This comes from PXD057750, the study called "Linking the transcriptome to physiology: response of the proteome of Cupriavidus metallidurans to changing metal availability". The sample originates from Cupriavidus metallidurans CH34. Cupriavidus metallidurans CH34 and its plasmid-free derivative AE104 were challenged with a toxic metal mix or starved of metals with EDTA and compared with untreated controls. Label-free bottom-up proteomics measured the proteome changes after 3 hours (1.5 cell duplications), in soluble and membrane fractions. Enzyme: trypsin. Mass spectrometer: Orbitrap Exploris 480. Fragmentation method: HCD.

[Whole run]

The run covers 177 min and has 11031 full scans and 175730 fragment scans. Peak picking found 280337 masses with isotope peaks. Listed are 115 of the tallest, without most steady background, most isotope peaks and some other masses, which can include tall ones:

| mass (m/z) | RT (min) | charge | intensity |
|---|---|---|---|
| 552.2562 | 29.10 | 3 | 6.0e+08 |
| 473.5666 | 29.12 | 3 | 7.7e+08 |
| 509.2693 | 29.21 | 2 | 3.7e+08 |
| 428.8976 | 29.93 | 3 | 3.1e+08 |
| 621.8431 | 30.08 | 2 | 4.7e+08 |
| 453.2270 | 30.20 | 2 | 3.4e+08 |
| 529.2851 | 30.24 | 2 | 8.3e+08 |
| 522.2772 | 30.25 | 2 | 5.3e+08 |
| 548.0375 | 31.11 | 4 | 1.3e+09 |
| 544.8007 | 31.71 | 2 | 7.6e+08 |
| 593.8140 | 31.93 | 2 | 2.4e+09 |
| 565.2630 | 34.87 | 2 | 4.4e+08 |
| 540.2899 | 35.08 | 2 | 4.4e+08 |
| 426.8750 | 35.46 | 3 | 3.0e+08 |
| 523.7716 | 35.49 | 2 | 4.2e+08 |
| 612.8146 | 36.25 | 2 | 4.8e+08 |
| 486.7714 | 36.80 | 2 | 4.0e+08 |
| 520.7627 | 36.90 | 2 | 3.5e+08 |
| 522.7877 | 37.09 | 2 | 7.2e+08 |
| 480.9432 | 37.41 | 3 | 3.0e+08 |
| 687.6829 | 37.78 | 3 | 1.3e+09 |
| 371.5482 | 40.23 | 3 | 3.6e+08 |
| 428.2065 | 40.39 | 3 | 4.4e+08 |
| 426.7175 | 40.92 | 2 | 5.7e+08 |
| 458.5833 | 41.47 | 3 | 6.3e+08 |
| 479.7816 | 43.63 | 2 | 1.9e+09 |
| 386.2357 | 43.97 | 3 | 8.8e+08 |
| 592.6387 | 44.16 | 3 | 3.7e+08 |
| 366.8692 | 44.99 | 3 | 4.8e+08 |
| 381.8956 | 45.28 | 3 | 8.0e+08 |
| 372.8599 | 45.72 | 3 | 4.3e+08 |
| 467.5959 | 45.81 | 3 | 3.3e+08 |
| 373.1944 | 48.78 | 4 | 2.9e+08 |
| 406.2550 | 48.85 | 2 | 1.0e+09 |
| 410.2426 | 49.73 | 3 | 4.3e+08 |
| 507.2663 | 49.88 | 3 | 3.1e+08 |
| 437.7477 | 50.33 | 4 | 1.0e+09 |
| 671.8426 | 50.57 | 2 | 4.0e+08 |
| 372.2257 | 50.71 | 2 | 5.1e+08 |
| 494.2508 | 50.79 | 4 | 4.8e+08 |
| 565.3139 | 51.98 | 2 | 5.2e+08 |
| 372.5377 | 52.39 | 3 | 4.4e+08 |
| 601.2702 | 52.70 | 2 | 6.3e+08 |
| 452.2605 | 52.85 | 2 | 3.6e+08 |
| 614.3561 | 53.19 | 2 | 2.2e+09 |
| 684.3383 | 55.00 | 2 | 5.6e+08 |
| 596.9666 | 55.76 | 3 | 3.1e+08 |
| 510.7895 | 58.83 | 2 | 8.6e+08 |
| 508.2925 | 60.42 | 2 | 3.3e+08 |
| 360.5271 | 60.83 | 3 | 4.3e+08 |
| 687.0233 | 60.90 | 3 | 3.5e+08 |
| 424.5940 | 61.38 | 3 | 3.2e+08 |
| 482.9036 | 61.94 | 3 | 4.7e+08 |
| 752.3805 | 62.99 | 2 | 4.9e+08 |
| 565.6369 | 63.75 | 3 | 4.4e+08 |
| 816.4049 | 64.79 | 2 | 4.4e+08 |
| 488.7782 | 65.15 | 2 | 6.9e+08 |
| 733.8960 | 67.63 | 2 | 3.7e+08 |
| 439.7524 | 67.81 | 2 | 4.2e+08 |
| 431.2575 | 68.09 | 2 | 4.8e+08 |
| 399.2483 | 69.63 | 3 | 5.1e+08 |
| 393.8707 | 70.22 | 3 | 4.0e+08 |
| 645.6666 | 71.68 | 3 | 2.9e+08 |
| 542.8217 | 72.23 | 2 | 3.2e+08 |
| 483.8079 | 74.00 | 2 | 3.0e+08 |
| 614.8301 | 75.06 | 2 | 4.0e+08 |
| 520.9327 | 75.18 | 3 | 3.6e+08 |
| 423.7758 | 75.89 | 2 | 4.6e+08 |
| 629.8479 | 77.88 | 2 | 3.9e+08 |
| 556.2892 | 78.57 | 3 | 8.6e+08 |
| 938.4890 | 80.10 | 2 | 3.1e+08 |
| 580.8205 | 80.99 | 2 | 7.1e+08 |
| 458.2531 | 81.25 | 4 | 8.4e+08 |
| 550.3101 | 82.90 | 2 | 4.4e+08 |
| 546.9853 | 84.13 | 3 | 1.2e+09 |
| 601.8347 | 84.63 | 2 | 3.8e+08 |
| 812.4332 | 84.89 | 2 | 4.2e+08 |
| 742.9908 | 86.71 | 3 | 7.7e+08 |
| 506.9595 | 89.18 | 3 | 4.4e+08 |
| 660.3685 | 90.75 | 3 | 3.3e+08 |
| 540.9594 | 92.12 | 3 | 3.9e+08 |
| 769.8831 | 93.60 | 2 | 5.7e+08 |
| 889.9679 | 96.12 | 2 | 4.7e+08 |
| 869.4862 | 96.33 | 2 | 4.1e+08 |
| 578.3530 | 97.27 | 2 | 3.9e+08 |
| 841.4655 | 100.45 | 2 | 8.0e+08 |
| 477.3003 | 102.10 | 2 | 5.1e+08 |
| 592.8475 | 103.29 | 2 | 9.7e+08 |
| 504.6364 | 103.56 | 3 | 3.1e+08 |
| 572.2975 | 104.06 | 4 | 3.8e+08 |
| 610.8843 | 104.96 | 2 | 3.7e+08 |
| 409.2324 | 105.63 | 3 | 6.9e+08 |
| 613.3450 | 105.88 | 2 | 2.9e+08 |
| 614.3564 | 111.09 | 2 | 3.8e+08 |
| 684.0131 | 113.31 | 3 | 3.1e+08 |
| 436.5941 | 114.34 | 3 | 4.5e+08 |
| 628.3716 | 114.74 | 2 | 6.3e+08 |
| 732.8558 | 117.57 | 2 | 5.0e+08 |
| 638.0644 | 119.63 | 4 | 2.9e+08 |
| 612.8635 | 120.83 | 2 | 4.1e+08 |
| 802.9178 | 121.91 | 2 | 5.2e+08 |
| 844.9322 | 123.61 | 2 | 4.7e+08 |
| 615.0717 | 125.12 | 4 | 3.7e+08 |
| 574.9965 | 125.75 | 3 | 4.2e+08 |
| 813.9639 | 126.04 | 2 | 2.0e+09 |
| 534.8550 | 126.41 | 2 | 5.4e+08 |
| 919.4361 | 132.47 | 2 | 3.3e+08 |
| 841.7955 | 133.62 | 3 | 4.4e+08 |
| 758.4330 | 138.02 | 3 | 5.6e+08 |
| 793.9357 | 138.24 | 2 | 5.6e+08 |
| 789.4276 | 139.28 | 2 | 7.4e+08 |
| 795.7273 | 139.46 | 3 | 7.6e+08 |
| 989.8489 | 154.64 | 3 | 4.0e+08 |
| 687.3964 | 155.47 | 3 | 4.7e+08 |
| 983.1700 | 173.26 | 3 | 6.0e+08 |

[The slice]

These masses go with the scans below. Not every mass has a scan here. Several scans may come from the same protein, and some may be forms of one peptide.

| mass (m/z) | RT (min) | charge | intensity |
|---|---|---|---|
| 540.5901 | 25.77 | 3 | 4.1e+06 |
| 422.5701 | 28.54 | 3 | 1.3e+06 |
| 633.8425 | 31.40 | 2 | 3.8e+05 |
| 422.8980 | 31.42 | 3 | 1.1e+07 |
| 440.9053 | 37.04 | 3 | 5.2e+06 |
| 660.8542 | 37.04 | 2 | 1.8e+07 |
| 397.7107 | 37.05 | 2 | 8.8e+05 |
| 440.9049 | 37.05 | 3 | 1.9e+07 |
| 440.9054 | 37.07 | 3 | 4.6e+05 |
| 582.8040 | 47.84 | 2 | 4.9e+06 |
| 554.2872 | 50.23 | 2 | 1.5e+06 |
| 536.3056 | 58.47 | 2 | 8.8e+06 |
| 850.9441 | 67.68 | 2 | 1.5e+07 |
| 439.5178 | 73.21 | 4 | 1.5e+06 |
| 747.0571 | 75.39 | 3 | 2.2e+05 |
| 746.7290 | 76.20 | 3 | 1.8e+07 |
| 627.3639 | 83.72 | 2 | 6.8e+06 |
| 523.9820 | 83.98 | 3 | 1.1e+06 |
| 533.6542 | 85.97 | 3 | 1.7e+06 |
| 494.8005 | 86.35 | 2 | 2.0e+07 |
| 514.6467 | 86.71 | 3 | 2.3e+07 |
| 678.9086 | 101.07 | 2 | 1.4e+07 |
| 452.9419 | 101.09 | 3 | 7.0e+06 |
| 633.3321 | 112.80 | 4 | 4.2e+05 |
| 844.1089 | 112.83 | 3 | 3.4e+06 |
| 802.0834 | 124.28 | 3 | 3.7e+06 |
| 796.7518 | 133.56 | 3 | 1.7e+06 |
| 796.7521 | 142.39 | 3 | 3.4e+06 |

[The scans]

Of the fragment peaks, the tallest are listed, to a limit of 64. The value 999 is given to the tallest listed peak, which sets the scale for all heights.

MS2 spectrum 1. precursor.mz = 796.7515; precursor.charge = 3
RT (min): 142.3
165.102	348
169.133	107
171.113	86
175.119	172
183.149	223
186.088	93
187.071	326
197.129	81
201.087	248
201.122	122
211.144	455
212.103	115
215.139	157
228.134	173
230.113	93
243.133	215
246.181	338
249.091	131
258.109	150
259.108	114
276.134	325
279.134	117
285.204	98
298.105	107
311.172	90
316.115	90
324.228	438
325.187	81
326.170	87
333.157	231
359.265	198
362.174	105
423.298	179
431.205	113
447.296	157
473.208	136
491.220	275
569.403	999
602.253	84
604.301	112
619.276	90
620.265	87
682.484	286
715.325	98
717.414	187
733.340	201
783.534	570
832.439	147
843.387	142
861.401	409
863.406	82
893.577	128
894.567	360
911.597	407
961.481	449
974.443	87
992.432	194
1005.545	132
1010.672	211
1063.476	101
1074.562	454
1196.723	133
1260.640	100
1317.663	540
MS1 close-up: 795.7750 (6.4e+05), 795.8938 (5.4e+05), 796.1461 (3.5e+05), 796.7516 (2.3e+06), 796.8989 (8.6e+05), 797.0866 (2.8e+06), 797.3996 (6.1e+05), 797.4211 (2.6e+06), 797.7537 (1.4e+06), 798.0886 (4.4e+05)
Peptide: LETM[+15.9949]LEQMAEGEVQTLPLIVK
Certainty: 0.99
From: Translation initiation factor IF-2 (infB, Q1LLR6)
Fragment assignments: 569.403 is y5, 783.534 is y7, 211.144 is int(LP), 324.228 is int(LPL), 861.401 is b7, 911.597 is y8, 894.567 is y8-NH3, 246.181 is y2, 187.071 is int(EG), 682.484 is y6, 491.220 is b4, 201.087 is int(AE), 183.149 is int(LP-CO), 243.133 is b2, 1010.672 is y9, 733.340 is b6, 359.265 is y3, 992.432 is b8, 423.298 is int(PLIV), 228.134 is int(VQ), 215.139 is a2, 447.296 is y8-H2O²⁺, 258.109 is int(EQ), 843.387 is b7-H2O, 473.208 is b4-H2O, 1196.723 is y11, 249.091 is int(TM[+15.9949]), 893.577 is y8-H2O, 212.103 is int(QT-H2O), 604.301 is b5, 298.105 is int(EGE-H2O), 362.174 is int(TM[+15.9949]L), 1063.476 is b9, 285.204 is y5²⁺, 715.325 is b6-H2O, 230.113 is int(QT), 316.115 is int(EGE), 974.443 is b8-H2O, 326.170 is b3-H2O

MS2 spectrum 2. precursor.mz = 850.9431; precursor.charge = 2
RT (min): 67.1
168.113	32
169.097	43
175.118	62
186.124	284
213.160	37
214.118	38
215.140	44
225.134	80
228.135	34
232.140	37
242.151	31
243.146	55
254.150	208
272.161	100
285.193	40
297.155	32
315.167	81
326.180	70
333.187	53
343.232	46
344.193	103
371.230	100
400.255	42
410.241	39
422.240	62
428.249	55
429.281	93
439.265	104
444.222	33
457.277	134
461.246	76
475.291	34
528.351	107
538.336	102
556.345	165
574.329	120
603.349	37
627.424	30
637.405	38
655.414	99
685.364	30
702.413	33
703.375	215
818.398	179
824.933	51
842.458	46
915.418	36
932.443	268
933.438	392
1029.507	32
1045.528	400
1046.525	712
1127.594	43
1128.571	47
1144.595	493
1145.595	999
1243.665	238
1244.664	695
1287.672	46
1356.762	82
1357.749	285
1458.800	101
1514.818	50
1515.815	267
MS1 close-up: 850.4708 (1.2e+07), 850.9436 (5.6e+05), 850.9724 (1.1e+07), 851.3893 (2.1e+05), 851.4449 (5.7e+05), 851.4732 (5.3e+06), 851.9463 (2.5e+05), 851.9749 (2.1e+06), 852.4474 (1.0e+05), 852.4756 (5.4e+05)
Peptide: ADVQGSQEALVQSLQK
Certainty: 0.90
From: Translation initiation factor IF-2 (infB, Q1LLR6)
Fragment assignments: 457.277 is y4-H2O, 371.230 is y3-NH3, 1514.818 is y14, 1287.672 is y12, 603.349 is y5, 475.291 is y4, 702.413 is y6
Probable second peptide in the scan: GKGTLVVLNDEIQTGR, 2+, precursor 850.47. Ions: 175.118 is y1, 186.124 is b2, 232.140 is y2, 243.146 is b3, 333.187 is y3, 344.193 is b4, 461.246 is y4, 556.345 is b6, 574.329 is y5, 655.414 is b7, 703.375 is y6, 818.398 is y7, 932.443 is y8, 1045.528 is y9, 1144.595 is y10, 1243.665 is y11

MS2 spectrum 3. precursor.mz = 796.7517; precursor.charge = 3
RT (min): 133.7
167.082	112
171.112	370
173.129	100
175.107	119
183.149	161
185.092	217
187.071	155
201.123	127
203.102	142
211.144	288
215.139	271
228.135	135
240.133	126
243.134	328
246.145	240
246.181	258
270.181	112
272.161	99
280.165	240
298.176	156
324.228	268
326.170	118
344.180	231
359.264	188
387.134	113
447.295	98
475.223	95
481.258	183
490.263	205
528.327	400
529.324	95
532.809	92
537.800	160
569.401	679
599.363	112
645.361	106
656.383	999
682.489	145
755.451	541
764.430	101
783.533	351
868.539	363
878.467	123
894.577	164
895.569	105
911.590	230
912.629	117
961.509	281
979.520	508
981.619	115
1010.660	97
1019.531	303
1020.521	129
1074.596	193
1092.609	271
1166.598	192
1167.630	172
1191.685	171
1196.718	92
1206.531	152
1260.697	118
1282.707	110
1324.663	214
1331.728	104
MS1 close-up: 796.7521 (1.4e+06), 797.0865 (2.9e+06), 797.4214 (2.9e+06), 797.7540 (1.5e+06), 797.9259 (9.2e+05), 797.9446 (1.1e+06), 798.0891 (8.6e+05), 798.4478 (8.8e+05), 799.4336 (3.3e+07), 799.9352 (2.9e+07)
The same precursor as scan 1, but 9 min earlier. A modification may sit on another residue here, which would move the fragments between the two sites. The peaks in common include scan 1's y2, y3, y5, y6, y7, y8, y9 and y11.
Peptide: LETMLEQM[+15.9949]AEGEVQTLPLIVK
Certainty: 0.95
From: Translation initiation factor IF-2 (infB, Q1LLR6)
Fragment assignments: 569.401 is y5, 783.533 is y7, 243.134 is b2, 215.139 is a2, 324.228 is int(LPL), 246.181 is y2, 344.180 is b3, 911.590 is y8, 359.264 is y3, 682.489 is y6, 326.170 is b3-H2O, 447.295 is y8-H2O²⁺, 1010.660 is y9, 475.223 is b4, 1196.718 is y11

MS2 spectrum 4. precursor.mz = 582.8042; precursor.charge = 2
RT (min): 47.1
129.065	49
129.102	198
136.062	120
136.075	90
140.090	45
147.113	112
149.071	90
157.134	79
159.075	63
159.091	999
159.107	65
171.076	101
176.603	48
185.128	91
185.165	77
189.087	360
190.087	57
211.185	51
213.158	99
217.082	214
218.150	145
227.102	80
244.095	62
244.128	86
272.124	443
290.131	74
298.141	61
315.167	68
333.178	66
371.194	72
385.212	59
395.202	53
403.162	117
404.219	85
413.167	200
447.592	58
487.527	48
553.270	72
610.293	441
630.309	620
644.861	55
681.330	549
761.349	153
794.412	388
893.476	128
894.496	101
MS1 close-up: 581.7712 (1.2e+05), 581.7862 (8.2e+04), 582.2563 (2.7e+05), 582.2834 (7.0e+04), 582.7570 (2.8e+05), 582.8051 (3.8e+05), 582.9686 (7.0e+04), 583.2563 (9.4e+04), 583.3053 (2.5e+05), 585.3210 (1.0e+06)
Peptide: GDVVLAGSAYGR
Certainty: 0.99
From: Translation initiation factor IF-2 (infB, Q1LLR6)
Fragment assignments: 681.330 is y7, 272.124 is b3, 610.293 is y6, 794.412 is y8, 893.476 is y9, 136.075 is imm(Y), 244.128 is a3, 371.194 is b4, 553.270 is y5, 395.202 is y3
Probable second peptide in the scan: SEWMPEADAK, 2+, precursor 582.26. Ions: 147.113 is y1, 217.082 is b2, 218.150 is y2, 333.178 is y3, 403.162 is b3, 630.309 is y6, 761.349 is y7

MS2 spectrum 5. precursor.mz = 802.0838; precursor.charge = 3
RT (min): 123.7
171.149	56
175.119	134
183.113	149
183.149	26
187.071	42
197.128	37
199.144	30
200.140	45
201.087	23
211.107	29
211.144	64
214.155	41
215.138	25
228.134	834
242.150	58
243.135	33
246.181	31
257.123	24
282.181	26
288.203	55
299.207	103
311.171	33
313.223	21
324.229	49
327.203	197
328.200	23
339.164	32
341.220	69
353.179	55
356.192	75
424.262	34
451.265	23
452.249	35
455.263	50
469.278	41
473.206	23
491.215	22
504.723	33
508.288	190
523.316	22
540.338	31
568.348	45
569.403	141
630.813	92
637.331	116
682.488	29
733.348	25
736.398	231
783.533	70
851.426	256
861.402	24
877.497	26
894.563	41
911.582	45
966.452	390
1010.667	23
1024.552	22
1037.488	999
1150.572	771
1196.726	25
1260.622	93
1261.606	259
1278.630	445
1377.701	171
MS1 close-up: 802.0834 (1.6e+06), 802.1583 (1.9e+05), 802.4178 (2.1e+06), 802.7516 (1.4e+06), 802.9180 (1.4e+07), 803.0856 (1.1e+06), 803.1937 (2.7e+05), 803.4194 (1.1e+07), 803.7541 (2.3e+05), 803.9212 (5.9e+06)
Compared with scan 3, the neutral mass is about 16.00 Da heavier. Shared peaks include scan 3's b2, y2, y5, y6, y7, y8, y9 and y11. Shifted by that mass: that scan's b4 to 491.215.
Peptide: LETM[+15.9949]LEQM[+15.9949]AEGEVQTLPLIVK
Certainty: 0.90
From: Translation initiation factor IF-2 (infB, Q1LLR6)
Fragment assignments: 569.403 is y5, 783.533 is y7, 911.582 is y8, 894.563 is y8-NH3, 243.135 is b2, 246.181 is y2, 682.488 is y6, 1196.726 is y11, 215.138 is a2, 733.348 is b6, 861.402 is b7, 1010.667 is y9, 473.206 is b4-H2O, 491.215 is b4
Probable second peptide in the scan: GAVVQLADDVEGYLR, 2+, precursor 802.92. Ions: 175.119 is y1, 228.134 is b3, 288.203 is y2, 327.203 is b4, 451.265 is y3, 455.263 is b5, 508.288 is y4, 568.348 is b6, 637.331 is y5, 736.398 is y6, 851.426 is y7, 966.452 is y8, 1037.488 is y9, 1150.572 is y10, 1278.630 is y11, 1377.701 is y12

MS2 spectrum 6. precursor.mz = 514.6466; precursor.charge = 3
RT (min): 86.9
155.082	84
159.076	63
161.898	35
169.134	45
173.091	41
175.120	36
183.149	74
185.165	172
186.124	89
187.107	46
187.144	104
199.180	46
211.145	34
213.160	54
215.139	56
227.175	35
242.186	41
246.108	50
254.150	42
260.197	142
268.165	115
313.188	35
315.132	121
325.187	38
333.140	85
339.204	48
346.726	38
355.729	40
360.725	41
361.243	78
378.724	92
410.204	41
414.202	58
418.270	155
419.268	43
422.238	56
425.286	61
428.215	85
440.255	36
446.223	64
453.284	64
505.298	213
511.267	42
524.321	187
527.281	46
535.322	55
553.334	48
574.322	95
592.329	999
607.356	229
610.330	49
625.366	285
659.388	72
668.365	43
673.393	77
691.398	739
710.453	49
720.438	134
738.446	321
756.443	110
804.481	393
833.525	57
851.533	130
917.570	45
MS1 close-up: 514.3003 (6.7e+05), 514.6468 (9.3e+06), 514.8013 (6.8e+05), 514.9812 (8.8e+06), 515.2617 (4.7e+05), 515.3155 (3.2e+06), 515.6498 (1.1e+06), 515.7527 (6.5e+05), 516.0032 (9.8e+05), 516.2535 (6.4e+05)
Peptide: GKGPIATILVSSGTLK
Certainty: 0.99
From: Translation initiation factor IF-2 (infB, Q1LLR6)
Fragment assignments: 592.329 is y6, 691.398 is y7, 804.481 is y8, 738.446 is b8, 625.366 is b7, 607.356 is b7-H2O, 505.298 is y5, 524.321 is b6, 185.165 is int(LV-CO), 418.270 is y4, 260.197 is y2, 720.438 is b8-H2O, 851.533 is b9, 268.165 is int(GPI), 187.144 is int(TI-CO), 574.322 is y6-H2O, 186.124 is b2, 333.140 is int(SSGT), 155.082 is int(GP), 361.243 is y3, 673.393 is y7-H2O, 183.149 is int(PI-CO), 453.284 is b5, 159.076 is int(GT), 425.286 is a5, 833.525 is b9-H2O, 215.139 is int(TI), 213.160 is int(LV), 246.108 is int(SGT), 710.453 is a8, 339.204 is int(GPIA), 187.107 is int(VS), 199.180 is int(IL-CO), 917.570 is y9, 254.150 is b6-NH3²⁺, 173.091 is int(AT), 360.725 is b8-H2O²⁺, 242.186 is y2-H2O, 313.188 is b7²⁺, 227.175 is int(IL), 211.145 is int(PI)

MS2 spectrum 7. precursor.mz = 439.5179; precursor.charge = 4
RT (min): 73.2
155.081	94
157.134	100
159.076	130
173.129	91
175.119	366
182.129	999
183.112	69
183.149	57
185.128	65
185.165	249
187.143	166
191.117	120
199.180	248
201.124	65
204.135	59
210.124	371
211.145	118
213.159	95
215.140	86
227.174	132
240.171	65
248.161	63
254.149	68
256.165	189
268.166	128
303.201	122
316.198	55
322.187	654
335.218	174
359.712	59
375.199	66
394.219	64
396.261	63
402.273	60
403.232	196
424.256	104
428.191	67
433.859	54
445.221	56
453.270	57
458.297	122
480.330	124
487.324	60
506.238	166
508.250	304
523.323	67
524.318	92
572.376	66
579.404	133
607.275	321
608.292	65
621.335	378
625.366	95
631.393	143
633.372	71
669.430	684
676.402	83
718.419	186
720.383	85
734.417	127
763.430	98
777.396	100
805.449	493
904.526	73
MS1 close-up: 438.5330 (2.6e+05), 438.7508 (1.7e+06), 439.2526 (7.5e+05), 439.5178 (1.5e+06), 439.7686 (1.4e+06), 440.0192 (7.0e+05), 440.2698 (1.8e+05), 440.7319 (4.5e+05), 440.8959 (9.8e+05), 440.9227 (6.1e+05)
Peptide: GKGPIATILVSSGTLK[+57.0215]R
Certainty: 0.35
From: Translation initiation factor IF-2 (infB, Q1LLR6), if the peptide is right
Fragment assignments: 322.187 is b4-H2O, 805.449 is y7, 175.119 is y1, 403.232 is y7²⁺, 718.419 is y6, 631.393 is y5, 268.166 is int(GPI), 625.366 is b7, 524.318 is b6, 904.526 is y8, 254.149 is b6-NH3²⁺, 394.219 is y7-H2O²⁺, 396.261 is int(KGPI), 359.712 is y6²⁺, 316.198 is y5²⁺

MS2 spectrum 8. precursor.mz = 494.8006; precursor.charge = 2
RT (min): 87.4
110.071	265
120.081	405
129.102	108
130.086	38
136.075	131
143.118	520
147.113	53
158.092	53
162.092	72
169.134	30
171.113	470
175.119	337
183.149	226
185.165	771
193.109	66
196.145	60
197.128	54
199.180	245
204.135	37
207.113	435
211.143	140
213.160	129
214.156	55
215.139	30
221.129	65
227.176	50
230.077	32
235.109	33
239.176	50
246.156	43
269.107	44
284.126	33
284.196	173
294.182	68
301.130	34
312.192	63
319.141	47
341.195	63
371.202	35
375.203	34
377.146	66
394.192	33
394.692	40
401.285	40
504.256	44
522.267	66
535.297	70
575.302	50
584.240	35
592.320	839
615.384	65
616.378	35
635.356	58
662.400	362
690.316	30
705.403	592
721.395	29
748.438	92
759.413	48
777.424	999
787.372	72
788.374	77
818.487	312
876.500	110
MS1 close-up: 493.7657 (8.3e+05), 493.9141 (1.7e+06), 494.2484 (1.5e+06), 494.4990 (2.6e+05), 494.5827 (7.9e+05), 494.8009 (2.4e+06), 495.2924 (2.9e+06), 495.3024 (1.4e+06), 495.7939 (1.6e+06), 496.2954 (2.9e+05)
Peptide: AVIIGFNVR
Certainty: 0.99
From: Translation initiation factor IF-2 (infB, Q1LLR6)
Fragment assignments: 592.320 is y5, 705.403 is y6, 143.118 is a2, 171.113 is b2, 120.081 is imm(F), 175.119 is y1, 818.487 is y7, 284.196 is b3, 535.297 is y4, 158.092 is y1-NH3, 319.141 is int(GFN), 371.202 is y3-NH3
Probable second peptide in the scan: SFPLTFPADYHGK, 3+, precursor 493.91. Ions: 147.113 is y1, 204.135 is y2, 235.109 is b2, 341.195 is y3, 504.256 is y4, 690.316 is y6, 787.372 is y7

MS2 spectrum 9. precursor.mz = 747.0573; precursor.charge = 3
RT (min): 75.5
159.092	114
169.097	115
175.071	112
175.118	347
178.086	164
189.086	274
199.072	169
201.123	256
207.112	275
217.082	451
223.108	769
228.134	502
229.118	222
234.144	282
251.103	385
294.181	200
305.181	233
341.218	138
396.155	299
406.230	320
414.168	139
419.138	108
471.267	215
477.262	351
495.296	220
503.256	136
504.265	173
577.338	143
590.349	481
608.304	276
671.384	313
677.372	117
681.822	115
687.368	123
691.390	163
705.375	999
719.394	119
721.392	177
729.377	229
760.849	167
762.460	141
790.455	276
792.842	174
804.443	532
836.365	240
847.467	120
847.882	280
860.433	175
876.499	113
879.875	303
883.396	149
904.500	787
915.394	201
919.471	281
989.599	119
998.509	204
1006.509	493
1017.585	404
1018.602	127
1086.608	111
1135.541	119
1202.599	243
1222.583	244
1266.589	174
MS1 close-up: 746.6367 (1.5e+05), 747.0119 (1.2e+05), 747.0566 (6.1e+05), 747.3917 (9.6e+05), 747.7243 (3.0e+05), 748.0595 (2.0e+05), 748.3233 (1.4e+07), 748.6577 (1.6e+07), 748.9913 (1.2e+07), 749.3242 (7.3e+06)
Peptide: VQIVHGGVGGISESDVN[+0.9840]LATASK
Certainty: 0.99
From: Translation initiation factor IF-2 (infB, Q1LLR6)
Fragment assignments: 705.375 is y7, 904.500 is b10, 804.443 is y8, 228.134 is b2, 1006.509 is y10, 590.349 is y6, 217.082 is int(SE), 1017.585 is b11, 477.262 is y5, 406.230 is y4, 234.144 is y2, 919.471 is y9, 790.455 is b8, 189.086 is int(SE-CO), 201.123 is int(IS), 1222.583 is y12, 305.181 is y3, 229.118 is int(N[+0.9840]L), 199.072 is int(SE-H2O), 691.390 is b7, 577.338 is b5, 762.460 is a8, 341.218 is b3, 687.368 is y7-H2O, 847.467 is b9, 1135.541 is y11, 876.499 is a10, 1086.608 is b12-H2O, 419.138 is int(SESD)

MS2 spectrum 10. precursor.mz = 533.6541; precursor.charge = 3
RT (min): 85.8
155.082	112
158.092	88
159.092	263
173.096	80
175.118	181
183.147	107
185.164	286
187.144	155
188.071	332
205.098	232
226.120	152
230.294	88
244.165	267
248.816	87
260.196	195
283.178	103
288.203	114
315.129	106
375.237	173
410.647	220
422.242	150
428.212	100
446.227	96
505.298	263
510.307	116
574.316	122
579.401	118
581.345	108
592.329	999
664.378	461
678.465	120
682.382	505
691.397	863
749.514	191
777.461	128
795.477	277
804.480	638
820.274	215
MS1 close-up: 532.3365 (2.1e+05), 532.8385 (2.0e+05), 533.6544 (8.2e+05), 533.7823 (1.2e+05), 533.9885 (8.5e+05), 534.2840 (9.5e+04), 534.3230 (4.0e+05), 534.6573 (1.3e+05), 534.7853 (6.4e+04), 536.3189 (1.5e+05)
Peptide: GK[+57.0215]GPIATILVSSGTLK
Certainty: 0.45
Alternative assignments: [+57.0215]-GKGPIATILVSSGTLK (0.30)
From: Translation initiation factor IF-2 (infB, Q1LLR6), if the peptide is right
Fragment assignments for the leading candidate: 592.329 is y6, 691.397 is y7, 804.480 is y8, 682.382 is b7, 664.378 is b7-H2O, 795.477 is b8, 505.298 is y5, 260.196 is y2, 226.120 is b2-NH3, 777.461 is b8-H2O, 574.316 is y6-H2O, 510.307 is b5, 155.082 is int(GP), 581.345 is b6

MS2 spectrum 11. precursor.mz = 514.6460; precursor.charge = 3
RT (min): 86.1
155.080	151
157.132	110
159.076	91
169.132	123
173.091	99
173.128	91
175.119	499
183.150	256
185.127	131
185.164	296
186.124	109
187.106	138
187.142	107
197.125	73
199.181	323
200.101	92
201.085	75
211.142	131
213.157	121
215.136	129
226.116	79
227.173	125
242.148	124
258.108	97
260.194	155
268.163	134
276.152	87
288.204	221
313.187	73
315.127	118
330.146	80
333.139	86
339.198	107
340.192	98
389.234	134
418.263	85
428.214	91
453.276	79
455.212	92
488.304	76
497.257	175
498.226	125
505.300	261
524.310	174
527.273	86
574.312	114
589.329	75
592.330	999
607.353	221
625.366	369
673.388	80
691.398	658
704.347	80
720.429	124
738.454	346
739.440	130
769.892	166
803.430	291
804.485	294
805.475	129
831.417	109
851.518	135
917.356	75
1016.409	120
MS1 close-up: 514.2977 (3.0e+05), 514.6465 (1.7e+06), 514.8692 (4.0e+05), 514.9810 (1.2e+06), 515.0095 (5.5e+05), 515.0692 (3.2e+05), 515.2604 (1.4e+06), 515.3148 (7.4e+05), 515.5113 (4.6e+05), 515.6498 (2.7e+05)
Same precursor as scan 6. Recurring here: scan 6's b8, b9, y2, y4, y5, y6, y7 and y8.
Peptide: GKGPIATILVSSGTLK
Certainty: 0.99
From: Translation initiation factor IF-2 (infB, Q1LLR6)
Fragment assignments: 592.330 is y6, 691.398 is y7, 625.366 is b7, 738.454 is b8, 199.181 is int(IL-CO), 804.485 is y8, 505.300 is y5, 183.150 is int(PI-CO), 607.353 is b7-H2O, 524.310 is b6, 260.194 is y2, 155.080 is int(GP), 187.106 is int(VS), 851.518 is b9, 268.163 is int(GPI), 185.127 is int(IA), 211.142 is int(PI), 227.173 is int(IL), 720.429 is b8-H2O, 574.312 is y6-H2O, 157.132 is int(IA-CO), 186.124 is b2, 173.091 is int(AT), 340.192 is b4, 159.076 is int(GT), 333.139 is int(SSGT), 418.263 is y4, 673.388 is y7-H2O, 453.276 is b5, 226.116 is b3-NH3, 313.187 is b7²⁺

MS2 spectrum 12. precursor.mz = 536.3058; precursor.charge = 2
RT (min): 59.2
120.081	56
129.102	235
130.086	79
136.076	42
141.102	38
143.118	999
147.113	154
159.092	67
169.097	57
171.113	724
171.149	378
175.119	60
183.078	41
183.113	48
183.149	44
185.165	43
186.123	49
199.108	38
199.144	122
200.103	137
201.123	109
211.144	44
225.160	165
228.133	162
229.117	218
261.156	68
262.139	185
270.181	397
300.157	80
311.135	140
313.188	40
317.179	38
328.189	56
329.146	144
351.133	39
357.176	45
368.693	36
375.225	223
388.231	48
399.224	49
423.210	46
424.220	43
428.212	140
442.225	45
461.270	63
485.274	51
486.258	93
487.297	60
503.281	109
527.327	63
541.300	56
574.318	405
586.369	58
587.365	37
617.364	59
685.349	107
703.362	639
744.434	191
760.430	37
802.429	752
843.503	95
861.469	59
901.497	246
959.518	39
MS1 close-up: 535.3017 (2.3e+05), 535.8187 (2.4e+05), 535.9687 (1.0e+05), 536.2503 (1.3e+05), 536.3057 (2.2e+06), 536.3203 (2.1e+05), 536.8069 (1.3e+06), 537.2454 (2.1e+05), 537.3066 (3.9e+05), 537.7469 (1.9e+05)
Peptide: GLVVEAQLDK
Certainty: 0.99
From: Translation initiation factor IF-2 (infB, Q1LLR6)
Fragment assignments: 143.118 is a2, 802.429 is y7, 171.113 is b2, 703.362 is y6, 574.318 is y5, 270.181 is b3, 171.149 is int(VV-CO), 901.497 is y8, 129.102 is y1-H2O, 375.225 is y3, 229.117 is int(VE), 262.139 is y2, 147.113 is y1, 329.146 is int(EAQ), 311.135 is int(EAQ-H2O), 428.212 is int(VEAQ), 200.103 is int(AQ), 199.144 is int(VV), 201.123 is int(VE-CO), 503.281 is y4, 685.349 is y6-H2O, 486.258 is y4-NH3, 300.157 is int(VEA), 130.086 is y1-NH3, 485.274 is y4-H2O, 399.224 is int(VVEA), 357.176 is int(QLD), 313.188 is int(AQL)

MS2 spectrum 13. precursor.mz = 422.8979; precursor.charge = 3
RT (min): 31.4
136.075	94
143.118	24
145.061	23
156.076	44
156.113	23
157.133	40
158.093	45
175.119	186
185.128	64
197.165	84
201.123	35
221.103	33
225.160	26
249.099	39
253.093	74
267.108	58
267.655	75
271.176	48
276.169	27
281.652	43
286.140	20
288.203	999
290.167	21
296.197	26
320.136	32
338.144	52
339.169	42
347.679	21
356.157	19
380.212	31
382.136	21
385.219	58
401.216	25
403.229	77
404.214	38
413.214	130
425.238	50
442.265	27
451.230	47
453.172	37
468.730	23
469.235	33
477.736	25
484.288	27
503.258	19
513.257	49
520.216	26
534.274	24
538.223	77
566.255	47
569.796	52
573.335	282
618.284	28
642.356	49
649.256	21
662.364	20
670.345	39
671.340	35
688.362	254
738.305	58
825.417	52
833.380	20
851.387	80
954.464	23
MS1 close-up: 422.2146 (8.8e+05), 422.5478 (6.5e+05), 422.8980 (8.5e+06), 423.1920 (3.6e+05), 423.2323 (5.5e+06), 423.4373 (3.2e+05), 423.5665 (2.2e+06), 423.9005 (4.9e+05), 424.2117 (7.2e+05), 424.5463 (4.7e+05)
Peptide: KLAEHN[+0.9840]GIDIR
Certainty: 0.99
From: Translation initiation factor IF-2 (infB, Q1LLR6)
Fragment assignments: 288.203 is y2, 573.335 is y5, 688.362 is y6, 175.119 is y1, 413.214 is y7²⁺, 403.229 is y3, 253.093 is int(HN[+0.9840]), 185.128 is int(LA), 385.219 is y3-H2O, 267.108 is int(EH), 825.417 is y7, 338.144 is int(AEH), 569.796 is y10²⁺, 425.238 is b4-NH3, 513.257 is y9²⁺, 271.176 is y2-NH3, 451.230 is int(LAEH), 158.093 is y1-NH3, 281.652 is b5-NH3²⁺, 339.169 is b6-NH3²⁺, 157.133 is int(LA-CO), 249.099 is int(EH-H2O), 670.345 is y6-H2O, 453.172 is int(AEHN[+0.9840]), 671.340 is y6-NH3, 320.136 is int(AEH-H2O), 442.265 is b4, 296.197 is b3-NH3, 225.160 is b2-NH3, 477.736 is y8²⁺, 468.730 is y8-H2O²⁺, 954.464 is y8, 347.679 is b6²⁺, 382.136 is int(EHN[+0.9840]), 290.167 is b5²⁺, 286.140 is int(N[+0.9840]GI)

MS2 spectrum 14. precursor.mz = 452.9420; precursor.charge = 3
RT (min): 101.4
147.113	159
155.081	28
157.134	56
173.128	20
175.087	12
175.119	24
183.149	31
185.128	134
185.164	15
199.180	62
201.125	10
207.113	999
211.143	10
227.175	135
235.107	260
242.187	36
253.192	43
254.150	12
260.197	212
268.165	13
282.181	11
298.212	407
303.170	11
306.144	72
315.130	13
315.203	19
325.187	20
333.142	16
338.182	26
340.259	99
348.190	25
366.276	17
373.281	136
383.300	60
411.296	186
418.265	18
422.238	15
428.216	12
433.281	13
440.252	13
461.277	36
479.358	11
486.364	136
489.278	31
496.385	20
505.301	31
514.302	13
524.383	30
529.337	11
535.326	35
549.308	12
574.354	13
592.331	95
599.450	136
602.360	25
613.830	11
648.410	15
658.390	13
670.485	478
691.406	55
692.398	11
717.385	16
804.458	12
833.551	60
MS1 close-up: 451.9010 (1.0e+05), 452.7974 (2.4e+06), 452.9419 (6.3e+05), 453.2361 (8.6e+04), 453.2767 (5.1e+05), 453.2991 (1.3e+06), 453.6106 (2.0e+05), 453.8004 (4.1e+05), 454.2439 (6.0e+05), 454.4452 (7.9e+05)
Relative to scan 11, the neutral mass is about 185.11 Da lighter. Shared peaks include scan 11's y2, y4, y5 and y6. Shifted by that mass: that scan's b4 to 155.081 (b2 here), b5 to 268.165 (b3 here), b7 to 440.252 (b5 here).
Peptide: GPIATILVSSGTLK
Certainty: 0.90
From: Translation initiation factor IF-2 (infB, Q1LLR6)
Fragment assignments: 260.197 is y2, 147.113 is y1, 592.331 is y6, 242.187 is y2-H2O, 535.326 is b6-H2O, 505.301 is y5, 155.081 is b2, 418.265 is y4, 648.410 is b7-H2O, 422.238 is b5-H2O, 268.165 is b3, 440.252 is b5, 201.125 is y4-NH3²⁺
Probable second peptide in the scan: AYALLLLK, 2+, precursor 452.80. Ions: 235.107 is b2, 306.144 is b3, 373.281 is y3, 486.364 is y4, 599.450 is y5, 670.485 is y6, 833.551 is y7

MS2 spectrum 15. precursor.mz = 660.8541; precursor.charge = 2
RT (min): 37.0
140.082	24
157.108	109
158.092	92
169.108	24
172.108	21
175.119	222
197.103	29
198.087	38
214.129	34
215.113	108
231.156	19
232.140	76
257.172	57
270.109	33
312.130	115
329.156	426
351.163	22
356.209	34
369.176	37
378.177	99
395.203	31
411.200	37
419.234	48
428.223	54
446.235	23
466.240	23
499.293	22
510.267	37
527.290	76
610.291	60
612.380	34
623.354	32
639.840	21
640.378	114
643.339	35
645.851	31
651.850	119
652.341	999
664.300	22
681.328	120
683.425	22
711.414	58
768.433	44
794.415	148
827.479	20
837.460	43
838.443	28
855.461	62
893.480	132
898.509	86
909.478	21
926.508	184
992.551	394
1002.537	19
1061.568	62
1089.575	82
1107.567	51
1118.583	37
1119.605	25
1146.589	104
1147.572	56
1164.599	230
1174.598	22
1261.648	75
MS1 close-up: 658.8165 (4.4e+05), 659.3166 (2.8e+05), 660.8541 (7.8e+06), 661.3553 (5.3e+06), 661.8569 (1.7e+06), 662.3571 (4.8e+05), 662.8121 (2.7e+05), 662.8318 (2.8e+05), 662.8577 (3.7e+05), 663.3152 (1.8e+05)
Against scan 4, the neutral mass is about 156.10 Da heavier. The peaks in common include that scan's y3, y6, y7, y8 and y9. Moved by the same mass: that scan's b3 to 428.223 (b4 here), b4 to 527.290 (b5 here).
Peptide: RGDVVLAGSAYGR
Certainty: 0.99
From: Translation initiation factor IF-2 (infB, Q1LLR6)
Fragment assignments: 652.341 is p-NH3²⁺, 329.156 is b3, 992.551 is y10, 1164.599 is y12, 175.119 is y1, 926.508 is b10, 794.415 is y8, 893.480 is y9, 681.328 is y7, 651.850 is p-H2O²⁺, 312.130 is b3-NH3, 640.378 is b6, 157.108 is y1-H2O, 215.113 is y2-NH3, 1146.589 is b12, 378.177 is y3-NH3, 158.092 is y1-NH3, 898.509 is a10, 1089.575 is b11, 527.290 is b5, 232.140 is y2, 855.461 is b9, 1061.568 is a11, 610.291 is y6, 711.414 is b7, 1147.572 is y12-NH3, 428.223 is b4, 1107.567 is y11, 419.234 is b9-H2O²⁺, 768.433 is b8, 837.460 is b9-H2O, 411.200 is b4-NH3, 510.267 is b5-NH3, 356.209 is b7²⁺, 612.380 is a6, 214.129 is b2, 623.354 is b6-NH3, 395.203 is y3, 197.103 is b2-NH3, 838.443 is b9-NH3, 466.240 is y4, 664.300 is y7-NH3, 909.478 is b10-NH3

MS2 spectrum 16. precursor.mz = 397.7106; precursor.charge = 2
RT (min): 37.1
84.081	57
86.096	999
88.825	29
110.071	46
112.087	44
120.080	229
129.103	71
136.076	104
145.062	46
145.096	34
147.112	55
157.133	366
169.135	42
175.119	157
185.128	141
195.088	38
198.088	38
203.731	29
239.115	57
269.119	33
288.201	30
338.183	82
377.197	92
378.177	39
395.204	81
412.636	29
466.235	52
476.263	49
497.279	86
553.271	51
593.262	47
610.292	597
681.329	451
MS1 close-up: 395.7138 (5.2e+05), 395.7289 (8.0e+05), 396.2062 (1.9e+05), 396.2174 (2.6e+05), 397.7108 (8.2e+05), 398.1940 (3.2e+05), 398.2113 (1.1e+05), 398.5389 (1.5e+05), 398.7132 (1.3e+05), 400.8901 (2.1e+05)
Compared with scan 4, the neutral mass is about 370.19 Da lighter. The peaks in common include that scan's y3, y5, y6 and y7.
Peptide: LAGSAYGR
Certainty: 0.99
From: Translation initiation factor IF-2 (infB, Q1LLR6)
Fragment assignments: 86.096 is imm(L/I), 610.292 is y6, 681.329 is y7, 157.133 is a2, 175.119 is y1, 185.128 is b2, 136.076 is imm(Y), 395.204 is y3, 466.235 is y4, 553.271 is y5, 593.262 is y6-NH3, 145.062 is int(GS), 112.087 is imm(R-NH3), 378.177 is y3-NH3

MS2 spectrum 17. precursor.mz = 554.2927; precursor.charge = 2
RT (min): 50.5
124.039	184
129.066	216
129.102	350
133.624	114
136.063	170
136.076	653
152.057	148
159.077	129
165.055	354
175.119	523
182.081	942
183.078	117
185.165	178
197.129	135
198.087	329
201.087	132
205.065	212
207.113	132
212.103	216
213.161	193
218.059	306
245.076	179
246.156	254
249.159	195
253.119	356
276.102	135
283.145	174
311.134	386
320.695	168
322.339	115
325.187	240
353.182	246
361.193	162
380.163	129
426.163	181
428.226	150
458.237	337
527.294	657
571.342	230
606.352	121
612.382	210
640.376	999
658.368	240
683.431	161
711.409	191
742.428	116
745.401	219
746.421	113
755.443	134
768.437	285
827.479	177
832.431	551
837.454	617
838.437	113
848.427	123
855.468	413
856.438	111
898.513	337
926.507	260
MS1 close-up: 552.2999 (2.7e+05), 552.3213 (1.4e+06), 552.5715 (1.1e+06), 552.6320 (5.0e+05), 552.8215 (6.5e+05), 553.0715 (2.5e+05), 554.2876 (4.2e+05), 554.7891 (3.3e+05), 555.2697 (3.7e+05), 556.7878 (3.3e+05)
Compared with scan 15, this peptide measures about 213.12 Da lighter. Shared peaks include that scan's b4, b5, b6, b7, b8, b9 and b10. Moved by the same mass: that scan's y3 to 182.081 (y1 here), y4 to 253.119 (y2 here).
Peptide: RGDVVLAGSAY
Certainty: 0.99
From: Translation initiation factor IF-2 (infB, Q1LLR6)
Fragment assignments: 640.376 is b6, 182.081 is y1, 527.294 is b5, 136.076 is imm(Y), 837.454 is b9-H2O, 855.468 is b9, 253.119 is y2, 898.513 is a10, 768.437 is b8, 926.507 is b10, 612.382 is a6, 711.409 is b7, 827.479 is a9, 320.695 is b6²⁺, 428.226 is b4, 838.437 is b9-NH3

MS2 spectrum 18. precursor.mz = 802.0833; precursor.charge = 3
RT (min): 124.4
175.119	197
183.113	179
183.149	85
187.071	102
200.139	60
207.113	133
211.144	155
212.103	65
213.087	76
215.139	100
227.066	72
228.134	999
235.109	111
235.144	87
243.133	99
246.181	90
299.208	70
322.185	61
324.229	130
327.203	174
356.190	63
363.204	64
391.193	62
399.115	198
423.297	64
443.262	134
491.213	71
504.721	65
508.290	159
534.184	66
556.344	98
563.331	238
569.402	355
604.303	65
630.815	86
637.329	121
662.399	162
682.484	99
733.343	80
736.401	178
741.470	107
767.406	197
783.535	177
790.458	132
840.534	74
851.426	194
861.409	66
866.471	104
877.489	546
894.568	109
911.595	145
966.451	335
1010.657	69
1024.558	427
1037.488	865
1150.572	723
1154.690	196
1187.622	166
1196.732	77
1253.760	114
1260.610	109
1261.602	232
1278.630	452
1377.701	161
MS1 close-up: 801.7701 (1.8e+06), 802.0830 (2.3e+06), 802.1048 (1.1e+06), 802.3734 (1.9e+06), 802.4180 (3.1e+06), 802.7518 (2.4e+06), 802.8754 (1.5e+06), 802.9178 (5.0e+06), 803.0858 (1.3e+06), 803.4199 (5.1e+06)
The same precursor as scan 5. Recurring here: scan 5's b7, y2, y5, y6, y7, y8, y9 and y11.
Peptide: LETM[+15.9949]LEQM[+15.9949]AEGEVQTLPLIVK
Certainty: 0.90
From: Translation initiation factor IF-2 (infB, Q1LLR6)
Fragment assignments: 569.402 is y5, 783.535 is y7, 911.595 is y8, 894.568 is y8-NH3, 215.139 is a2, 682.484 is y6, 243.133 is b2, 246.181 is y2, 733.343 is b6, 1196.732 is y11, 491.213 is b4, 1010.657 is y9, 861.409 is b7, 604.303 is b5
Probable second peptide in the scan: GAVVQLADDVEGYLR, 2+, precursor 802.92. Ions: 175.119 is y1, 228.134 is b3, 327.203 is b4, 508.290 is y4, 637.329 is y5, 736.401 is y6, 851.426 is y7, 966.451 is y8, 1037.488 is y9, 1150.572 is y10, 1278.630 is y11, 1377.701 is y12

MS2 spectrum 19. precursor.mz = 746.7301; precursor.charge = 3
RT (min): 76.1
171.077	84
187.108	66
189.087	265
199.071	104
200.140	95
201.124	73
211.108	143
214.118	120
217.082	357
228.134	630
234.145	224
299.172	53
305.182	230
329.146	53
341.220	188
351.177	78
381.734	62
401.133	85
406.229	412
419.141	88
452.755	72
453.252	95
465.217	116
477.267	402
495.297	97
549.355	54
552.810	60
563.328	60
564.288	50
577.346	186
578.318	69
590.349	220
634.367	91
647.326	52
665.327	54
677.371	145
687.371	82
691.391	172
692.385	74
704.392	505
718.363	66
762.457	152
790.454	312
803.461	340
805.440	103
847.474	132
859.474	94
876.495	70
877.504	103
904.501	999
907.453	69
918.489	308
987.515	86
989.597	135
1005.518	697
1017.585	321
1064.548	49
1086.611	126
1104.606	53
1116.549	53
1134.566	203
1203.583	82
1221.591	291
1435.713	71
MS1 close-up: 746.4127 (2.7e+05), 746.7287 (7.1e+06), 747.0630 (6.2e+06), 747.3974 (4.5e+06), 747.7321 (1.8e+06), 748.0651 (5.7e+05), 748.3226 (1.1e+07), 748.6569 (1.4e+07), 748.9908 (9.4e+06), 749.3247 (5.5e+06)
Compared with scan 9, the neutral mass is about 0.98 Da lighter. Shared peaks include that scan's b9, b10, b11, y2, y3, y4, y5 and y6. Shifted by that mass: scan 9's y7 to 704.392, y8 to 803.461, y9 to 918.489, y10 to 1005.518, y11 to 1134.566.
Peptide: VQIVHGGVGGISESDVNLATASK
Certainty: 0.99
From: Translation initiation factor IF-2 (infB, Q1LLR6)
Fragment assignments: 904.501 is b10, 1005.518 is y10, 228.134 is b2, 704.392 is y7, 406.229 is y4, 477.267 is y5, 217.082 is int(SE), 803.461 is y8, 1017.585 is b11, 790.454 is b8, 918.489 is y9, 1221.591 is y12, 189.087 is int(SE-CO), 305.182 is y3, 234.145 is y2, 590.349 is y6, 1134.566 is y11, 341.220 is b3, 577.346 is b5, 691.391 is b7, 762.457 is a8, 211.108 is b2-NH3, 847.474 is b9, 1086.611 is b12-H2O, 214.118 is int(VN), 199.071 is int(SE-H2O), 200.140 is a2, 634.367 is b6, 419.141 is int(SESD), 987.515 is y10-H2O, 687.371 is y7-NH3, 1203.583 is y12-H2O, 351.177 is int(VHGG), 201.124 is int(IS), 452.755 is b10²⁺, 1435.713 is b15, 718.363 is b15²⁺, 552.810 is b12²⁺, 549.355 is a5, 299.172 is int(NLA), 1104.606 is b12, 329.146 is int(DVN), 1116.549 is y11-H2O

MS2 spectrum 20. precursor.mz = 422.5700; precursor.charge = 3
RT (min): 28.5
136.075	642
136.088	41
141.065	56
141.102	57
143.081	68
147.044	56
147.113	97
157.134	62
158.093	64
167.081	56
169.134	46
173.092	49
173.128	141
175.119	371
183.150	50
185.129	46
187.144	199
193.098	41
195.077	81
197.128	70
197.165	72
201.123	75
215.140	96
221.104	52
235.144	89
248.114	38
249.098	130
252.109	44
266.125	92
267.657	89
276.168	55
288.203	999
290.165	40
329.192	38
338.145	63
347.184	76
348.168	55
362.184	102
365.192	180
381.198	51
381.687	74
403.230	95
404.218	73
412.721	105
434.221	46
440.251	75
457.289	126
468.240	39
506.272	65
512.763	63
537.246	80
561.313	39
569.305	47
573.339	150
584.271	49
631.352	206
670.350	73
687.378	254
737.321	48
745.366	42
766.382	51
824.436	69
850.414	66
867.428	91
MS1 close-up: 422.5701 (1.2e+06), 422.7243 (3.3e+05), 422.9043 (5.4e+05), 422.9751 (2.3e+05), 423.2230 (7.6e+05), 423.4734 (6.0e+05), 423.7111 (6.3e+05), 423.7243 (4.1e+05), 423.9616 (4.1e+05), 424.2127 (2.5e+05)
Relative to scan 13, this peptide measures about 0.98 Da lighter. The peaks in common include that scan's b5²⁺, y1, y2, y3 and y5. Moved by the same mass, divided by the ion's charge: scan 13's b6²⁺ to 347.184, y6 to 687.378, y7 to 824.436, y7²⁺ to 412.721, y9²⁺ to 512.763.
Peptide: KLAEHNGIDIR
Certainty: 0.99
From: Translation initiation factor IF-2 (infB, Q1LLR6)
Fragment assignments: 288.203 is y2, 175.119 is y1, 687.378 is y6, 573.339 is y5, 412.721 is y7²⁺, 403.230 is y3, 347.184 is b6²⁺, 670.350 is y6-NH3, 824.436 is y7, 158.093 is y1-NH3, 338.145 is int(AEH), 512.763 is y9²⁺, 569.305 is y10²⁺, 290.165 is b5²⁺, 468.240 is y8-H2O²⁺, 561.313 is b5-H2O

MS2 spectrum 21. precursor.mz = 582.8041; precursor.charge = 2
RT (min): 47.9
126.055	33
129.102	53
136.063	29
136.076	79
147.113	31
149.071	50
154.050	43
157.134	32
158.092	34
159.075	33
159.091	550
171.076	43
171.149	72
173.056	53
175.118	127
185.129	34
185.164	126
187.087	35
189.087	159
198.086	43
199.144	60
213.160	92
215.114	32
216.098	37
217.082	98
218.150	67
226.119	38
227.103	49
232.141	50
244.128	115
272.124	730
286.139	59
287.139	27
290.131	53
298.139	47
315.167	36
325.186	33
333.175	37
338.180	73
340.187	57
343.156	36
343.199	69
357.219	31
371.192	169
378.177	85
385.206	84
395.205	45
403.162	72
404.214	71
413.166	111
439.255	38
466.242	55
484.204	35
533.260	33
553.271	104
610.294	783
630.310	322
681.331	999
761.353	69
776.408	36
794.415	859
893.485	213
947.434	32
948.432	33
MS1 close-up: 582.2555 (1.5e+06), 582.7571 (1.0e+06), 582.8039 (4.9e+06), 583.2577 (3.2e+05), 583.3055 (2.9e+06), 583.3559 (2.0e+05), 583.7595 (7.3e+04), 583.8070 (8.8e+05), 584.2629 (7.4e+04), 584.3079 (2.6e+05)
Same precursor as scan 4. Shared peaks include that scan's b3, b4, y3, y5, y6, y7, y8 and y9.
Peptide: GDVVLAGSAYGR
Certainty: 0.99
From: Translation initiation factor IF-2 (infB, Q1LLR6)
Fragment assignments: 681.331 is y7, 794.415 is y8, 610.294 is y6, 272.124 is b3, 893.485 is y9, 371.192 is b4, 175.118 is y1, 185.164 is int(VL-CO), 244.128 is a3, 553.271 is y5, 213.160 is int(VL), 378.177 is y3-NH3, 136.076 is imm(Y), 171.149 is int(VV-CO), 343.199 is a4, 199.144 is int(VV), 466.242 is y4, 173.056 is b2, 232.141 is y2, 395.205 is y3, 198.086 is int(AGS-H2O), 216.098 is int(AGS), 776.408 is y8-H2O, 185.129 is int(LA), 158.092 is y1-NH3, 159.075 is int(SA), 157.134 is int(LA-CO), 215.114 is y2-NH3
Probable second peptide in the scan: SEWMPEADAK, 2+, precursor 582.26. Ions: 147.113 is y1, 217.082 is b2, 218.150 is y2, 333.175 is y3, 403.162 is b3, 404.214 is y4, 533.260 is y5, 630.310 is y6, 761.353 is y7, 947.434 is y8

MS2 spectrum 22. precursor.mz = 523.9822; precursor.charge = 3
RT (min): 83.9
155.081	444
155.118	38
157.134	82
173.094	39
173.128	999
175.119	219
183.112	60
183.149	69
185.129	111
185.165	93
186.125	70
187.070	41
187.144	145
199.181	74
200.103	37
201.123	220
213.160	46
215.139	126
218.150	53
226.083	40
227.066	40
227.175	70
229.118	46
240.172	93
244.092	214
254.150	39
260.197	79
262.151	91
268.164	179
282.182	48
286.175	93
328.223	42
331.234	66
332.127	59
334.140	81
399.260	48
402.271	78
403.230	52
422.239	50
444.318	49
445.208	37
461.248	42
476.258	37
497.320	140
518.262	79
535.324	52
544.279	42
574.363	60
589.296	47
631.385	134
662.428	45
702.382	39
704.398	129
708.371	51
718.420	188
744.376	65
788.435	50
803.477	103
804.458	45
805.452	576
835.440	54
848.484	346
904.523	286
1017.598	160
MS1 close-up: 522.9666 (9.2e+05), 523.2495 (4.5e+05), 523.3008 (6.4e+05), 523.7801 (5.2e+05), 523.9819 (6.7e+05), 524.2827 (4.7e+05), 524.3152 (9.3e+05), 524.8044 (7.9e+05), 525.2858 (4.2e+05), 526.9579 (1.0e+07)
Compared with scan 14, the neutral mass is about 213.12 Da heavier. Recurring here: that scan's b2 and b3. Moved by the same mass: that scan's y4 to 631.385 (y5 here), y5 to 718.420 (y6 here), y6 to 805.452 (y7 here).
Peptide: GPIATILVSSGTLK[+57.0215]R
Certainty: 0.70
From: Translation initiation factor IF-2 (infB, Q1LLR6), if the peptide is right
Fragment assignments: 805.452 is y7, 155.081 is b2, 904.523 is y8, 175.119 is y1, 718.420 is y6, 268.164 is b3, 1017.598 is y9, 631.385 is y5, 240.172 is a3, 286.175 is int(IAT), 574.363 is y4, 403.230 is y7²⁺, 535.324 is b6-H2O, 788.435 is y7-NH3, 422.239 is b5-H2O, 282.182 is int(PIA), 399.260 is int(IATI), 328.223 is int(TIL)

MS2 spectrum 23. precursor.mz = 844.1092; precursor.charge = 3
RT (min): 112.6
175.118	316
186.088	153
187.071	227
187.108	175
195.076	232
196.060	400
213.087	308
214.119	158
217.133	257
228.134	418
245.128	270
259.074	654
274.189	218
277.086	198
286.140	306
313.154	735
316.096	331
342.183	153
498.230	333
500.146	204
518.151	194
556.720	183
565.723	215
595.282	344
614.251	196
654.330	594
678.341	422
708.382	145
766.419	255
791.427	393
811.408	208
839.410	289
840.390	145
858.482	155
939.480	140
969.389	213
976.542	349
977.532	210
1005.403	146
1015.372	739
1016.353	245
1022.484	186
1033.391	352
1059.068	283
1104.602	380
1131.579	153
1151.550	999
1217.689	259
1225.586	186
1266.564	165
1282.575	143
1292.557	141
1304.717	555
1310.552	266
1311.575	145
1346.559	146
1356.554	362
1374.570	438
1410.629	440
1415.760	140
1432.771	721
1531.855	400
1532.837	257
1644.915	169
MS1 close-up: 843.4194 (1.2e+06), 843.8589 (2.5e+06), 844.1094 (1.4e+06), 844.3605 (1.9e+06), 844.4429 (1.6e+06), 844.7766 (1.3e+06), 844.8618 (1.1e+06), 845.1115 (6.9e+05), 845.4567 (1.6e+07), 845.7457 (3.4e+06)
Compared with scan 2, this peptide measures about 829.43 Da heavier. Shifted by that mass: scan 2's y4 to 1304.717 (y11 here), y5 to 1432.771 (y12 here), y6 to 1531.855 (y13 here).
Peptide: ADVQGSQEALVQSLQK[+57.0215]LSTSEVR
Certainty: 0.90
From: Translation initiation factor IF-2 (infB, Q1LLR6)
Fragment assignments: 1432.771 is y12, 1304.717 is y11, 678.341 is y6, 1531.855 is y13, 791.427 is y7, 1104.602 is y9, 976.542 is y8, 175.118 is y1, 286.140 is b3, 1059.068 is y19²⁺, 1217.689 is y10, 766.419 is y13²⁺, 187.071 is b2, 274.189 is y2, 1644.915 is y14, 858.482 is y15²⁺, 708.382 is y12-NH3²⁺, 1415.760 is y12-NH3

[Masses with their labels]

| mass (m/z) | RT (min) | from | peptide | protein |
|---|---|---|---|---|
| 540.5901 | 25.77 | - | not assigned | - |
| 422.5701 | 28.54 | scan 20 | KLAEHNGIDIR | infB |
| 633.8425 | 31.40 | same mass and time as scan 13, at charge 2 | KLAEHN[+0.9840]GIDIR | infB |
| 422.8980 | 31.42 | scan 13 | KLAEHN[+0.9840]GIDIR | infB |
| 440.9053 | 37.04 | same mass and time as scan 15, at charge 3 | RGDVVLAGSAYGR | infB |
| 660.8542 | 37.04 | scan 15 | RGDVVLAGSAYGR | infB |
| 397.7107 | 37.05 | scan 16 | LAGSAYGR | infB |
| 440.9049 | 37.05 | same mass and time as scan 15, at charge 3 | RGDVVLAGSAYGR | infB |
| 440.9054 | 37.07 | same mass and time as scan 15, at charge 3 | RGDVVLAGSAYGR | infB |
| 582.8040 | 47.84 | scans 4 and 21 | GDVVLAGSAYGR | infB |
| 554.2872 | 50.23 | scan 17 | RGDVVLAGSAY | infB |
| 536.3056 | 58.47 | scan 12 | GLVVEAQLDK | infB |
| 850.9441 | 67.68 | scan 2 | ADVQGSQEALVQSLQK | infB |
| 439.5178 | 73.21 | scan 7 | GKGPIATILVSSGTLK[+57.0215]R (only a guess) | infB, if the peptide is right |
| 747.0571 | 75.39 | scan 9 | VQIVHGGVGGISESDVN[+0.9840]LATASK | infB |
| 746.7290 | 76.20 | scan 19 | VQIVHGGVGGISESDVNLATASK | infB |
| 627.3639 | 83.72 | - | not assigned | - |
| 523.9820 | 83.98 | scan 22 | GPIATILVSSGTLK[+57.0215]R (uncertain) | infB, if the peptide is right |
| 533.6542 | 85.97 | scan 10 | GK[+57.0215]GPIATILVSSGTLK (only a guess) | infB, if the peptide is right |
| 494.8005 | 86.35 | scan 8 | AVIIGFNVR | infB |
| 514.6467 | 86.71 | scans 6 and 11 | GKGPIATILVSSGTLK | infB |
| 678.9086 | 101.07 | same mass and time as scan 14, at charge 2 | GPIATILVSSGTLK | infB |
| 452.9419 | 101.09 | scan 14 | GPIATILVSSGTLK | infB |
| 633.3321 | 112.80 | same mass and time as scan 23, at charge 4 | ADVQGSQEALVQSLQK[+57.0215]LSTSEVR | infB |
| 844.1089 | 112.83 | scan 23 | ADVQGSQEALVQSLQK[+57.0215]LSTSEVR | infB |
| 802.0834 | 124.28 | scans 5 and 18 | LETM[+15.9949]LEQM[+15.9949]AEGEVQTLPLIVK | infB |
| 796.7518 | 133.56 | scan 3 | LETMLEQM[+15.9949]AEGEVQTLPLIVK | infB |
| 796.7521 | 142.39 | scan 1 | LETM[+15.9949]LEQMAEGEVQTLPLIVK | infB |

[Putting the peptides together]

- Scans 1, 2, 3, 4, 5, 6, 8, 9, 11, 12, 13, 14, 15, 16, 17, 18, 19, 20, 21 and 23: 13 peptides of Translation initiation factor IF-2 (infB, Q1LLR6). These scans cover residues 657-695, 764-839 and 846-856 of its 979 residues. Scans 7, 10 and 22 may belong here too.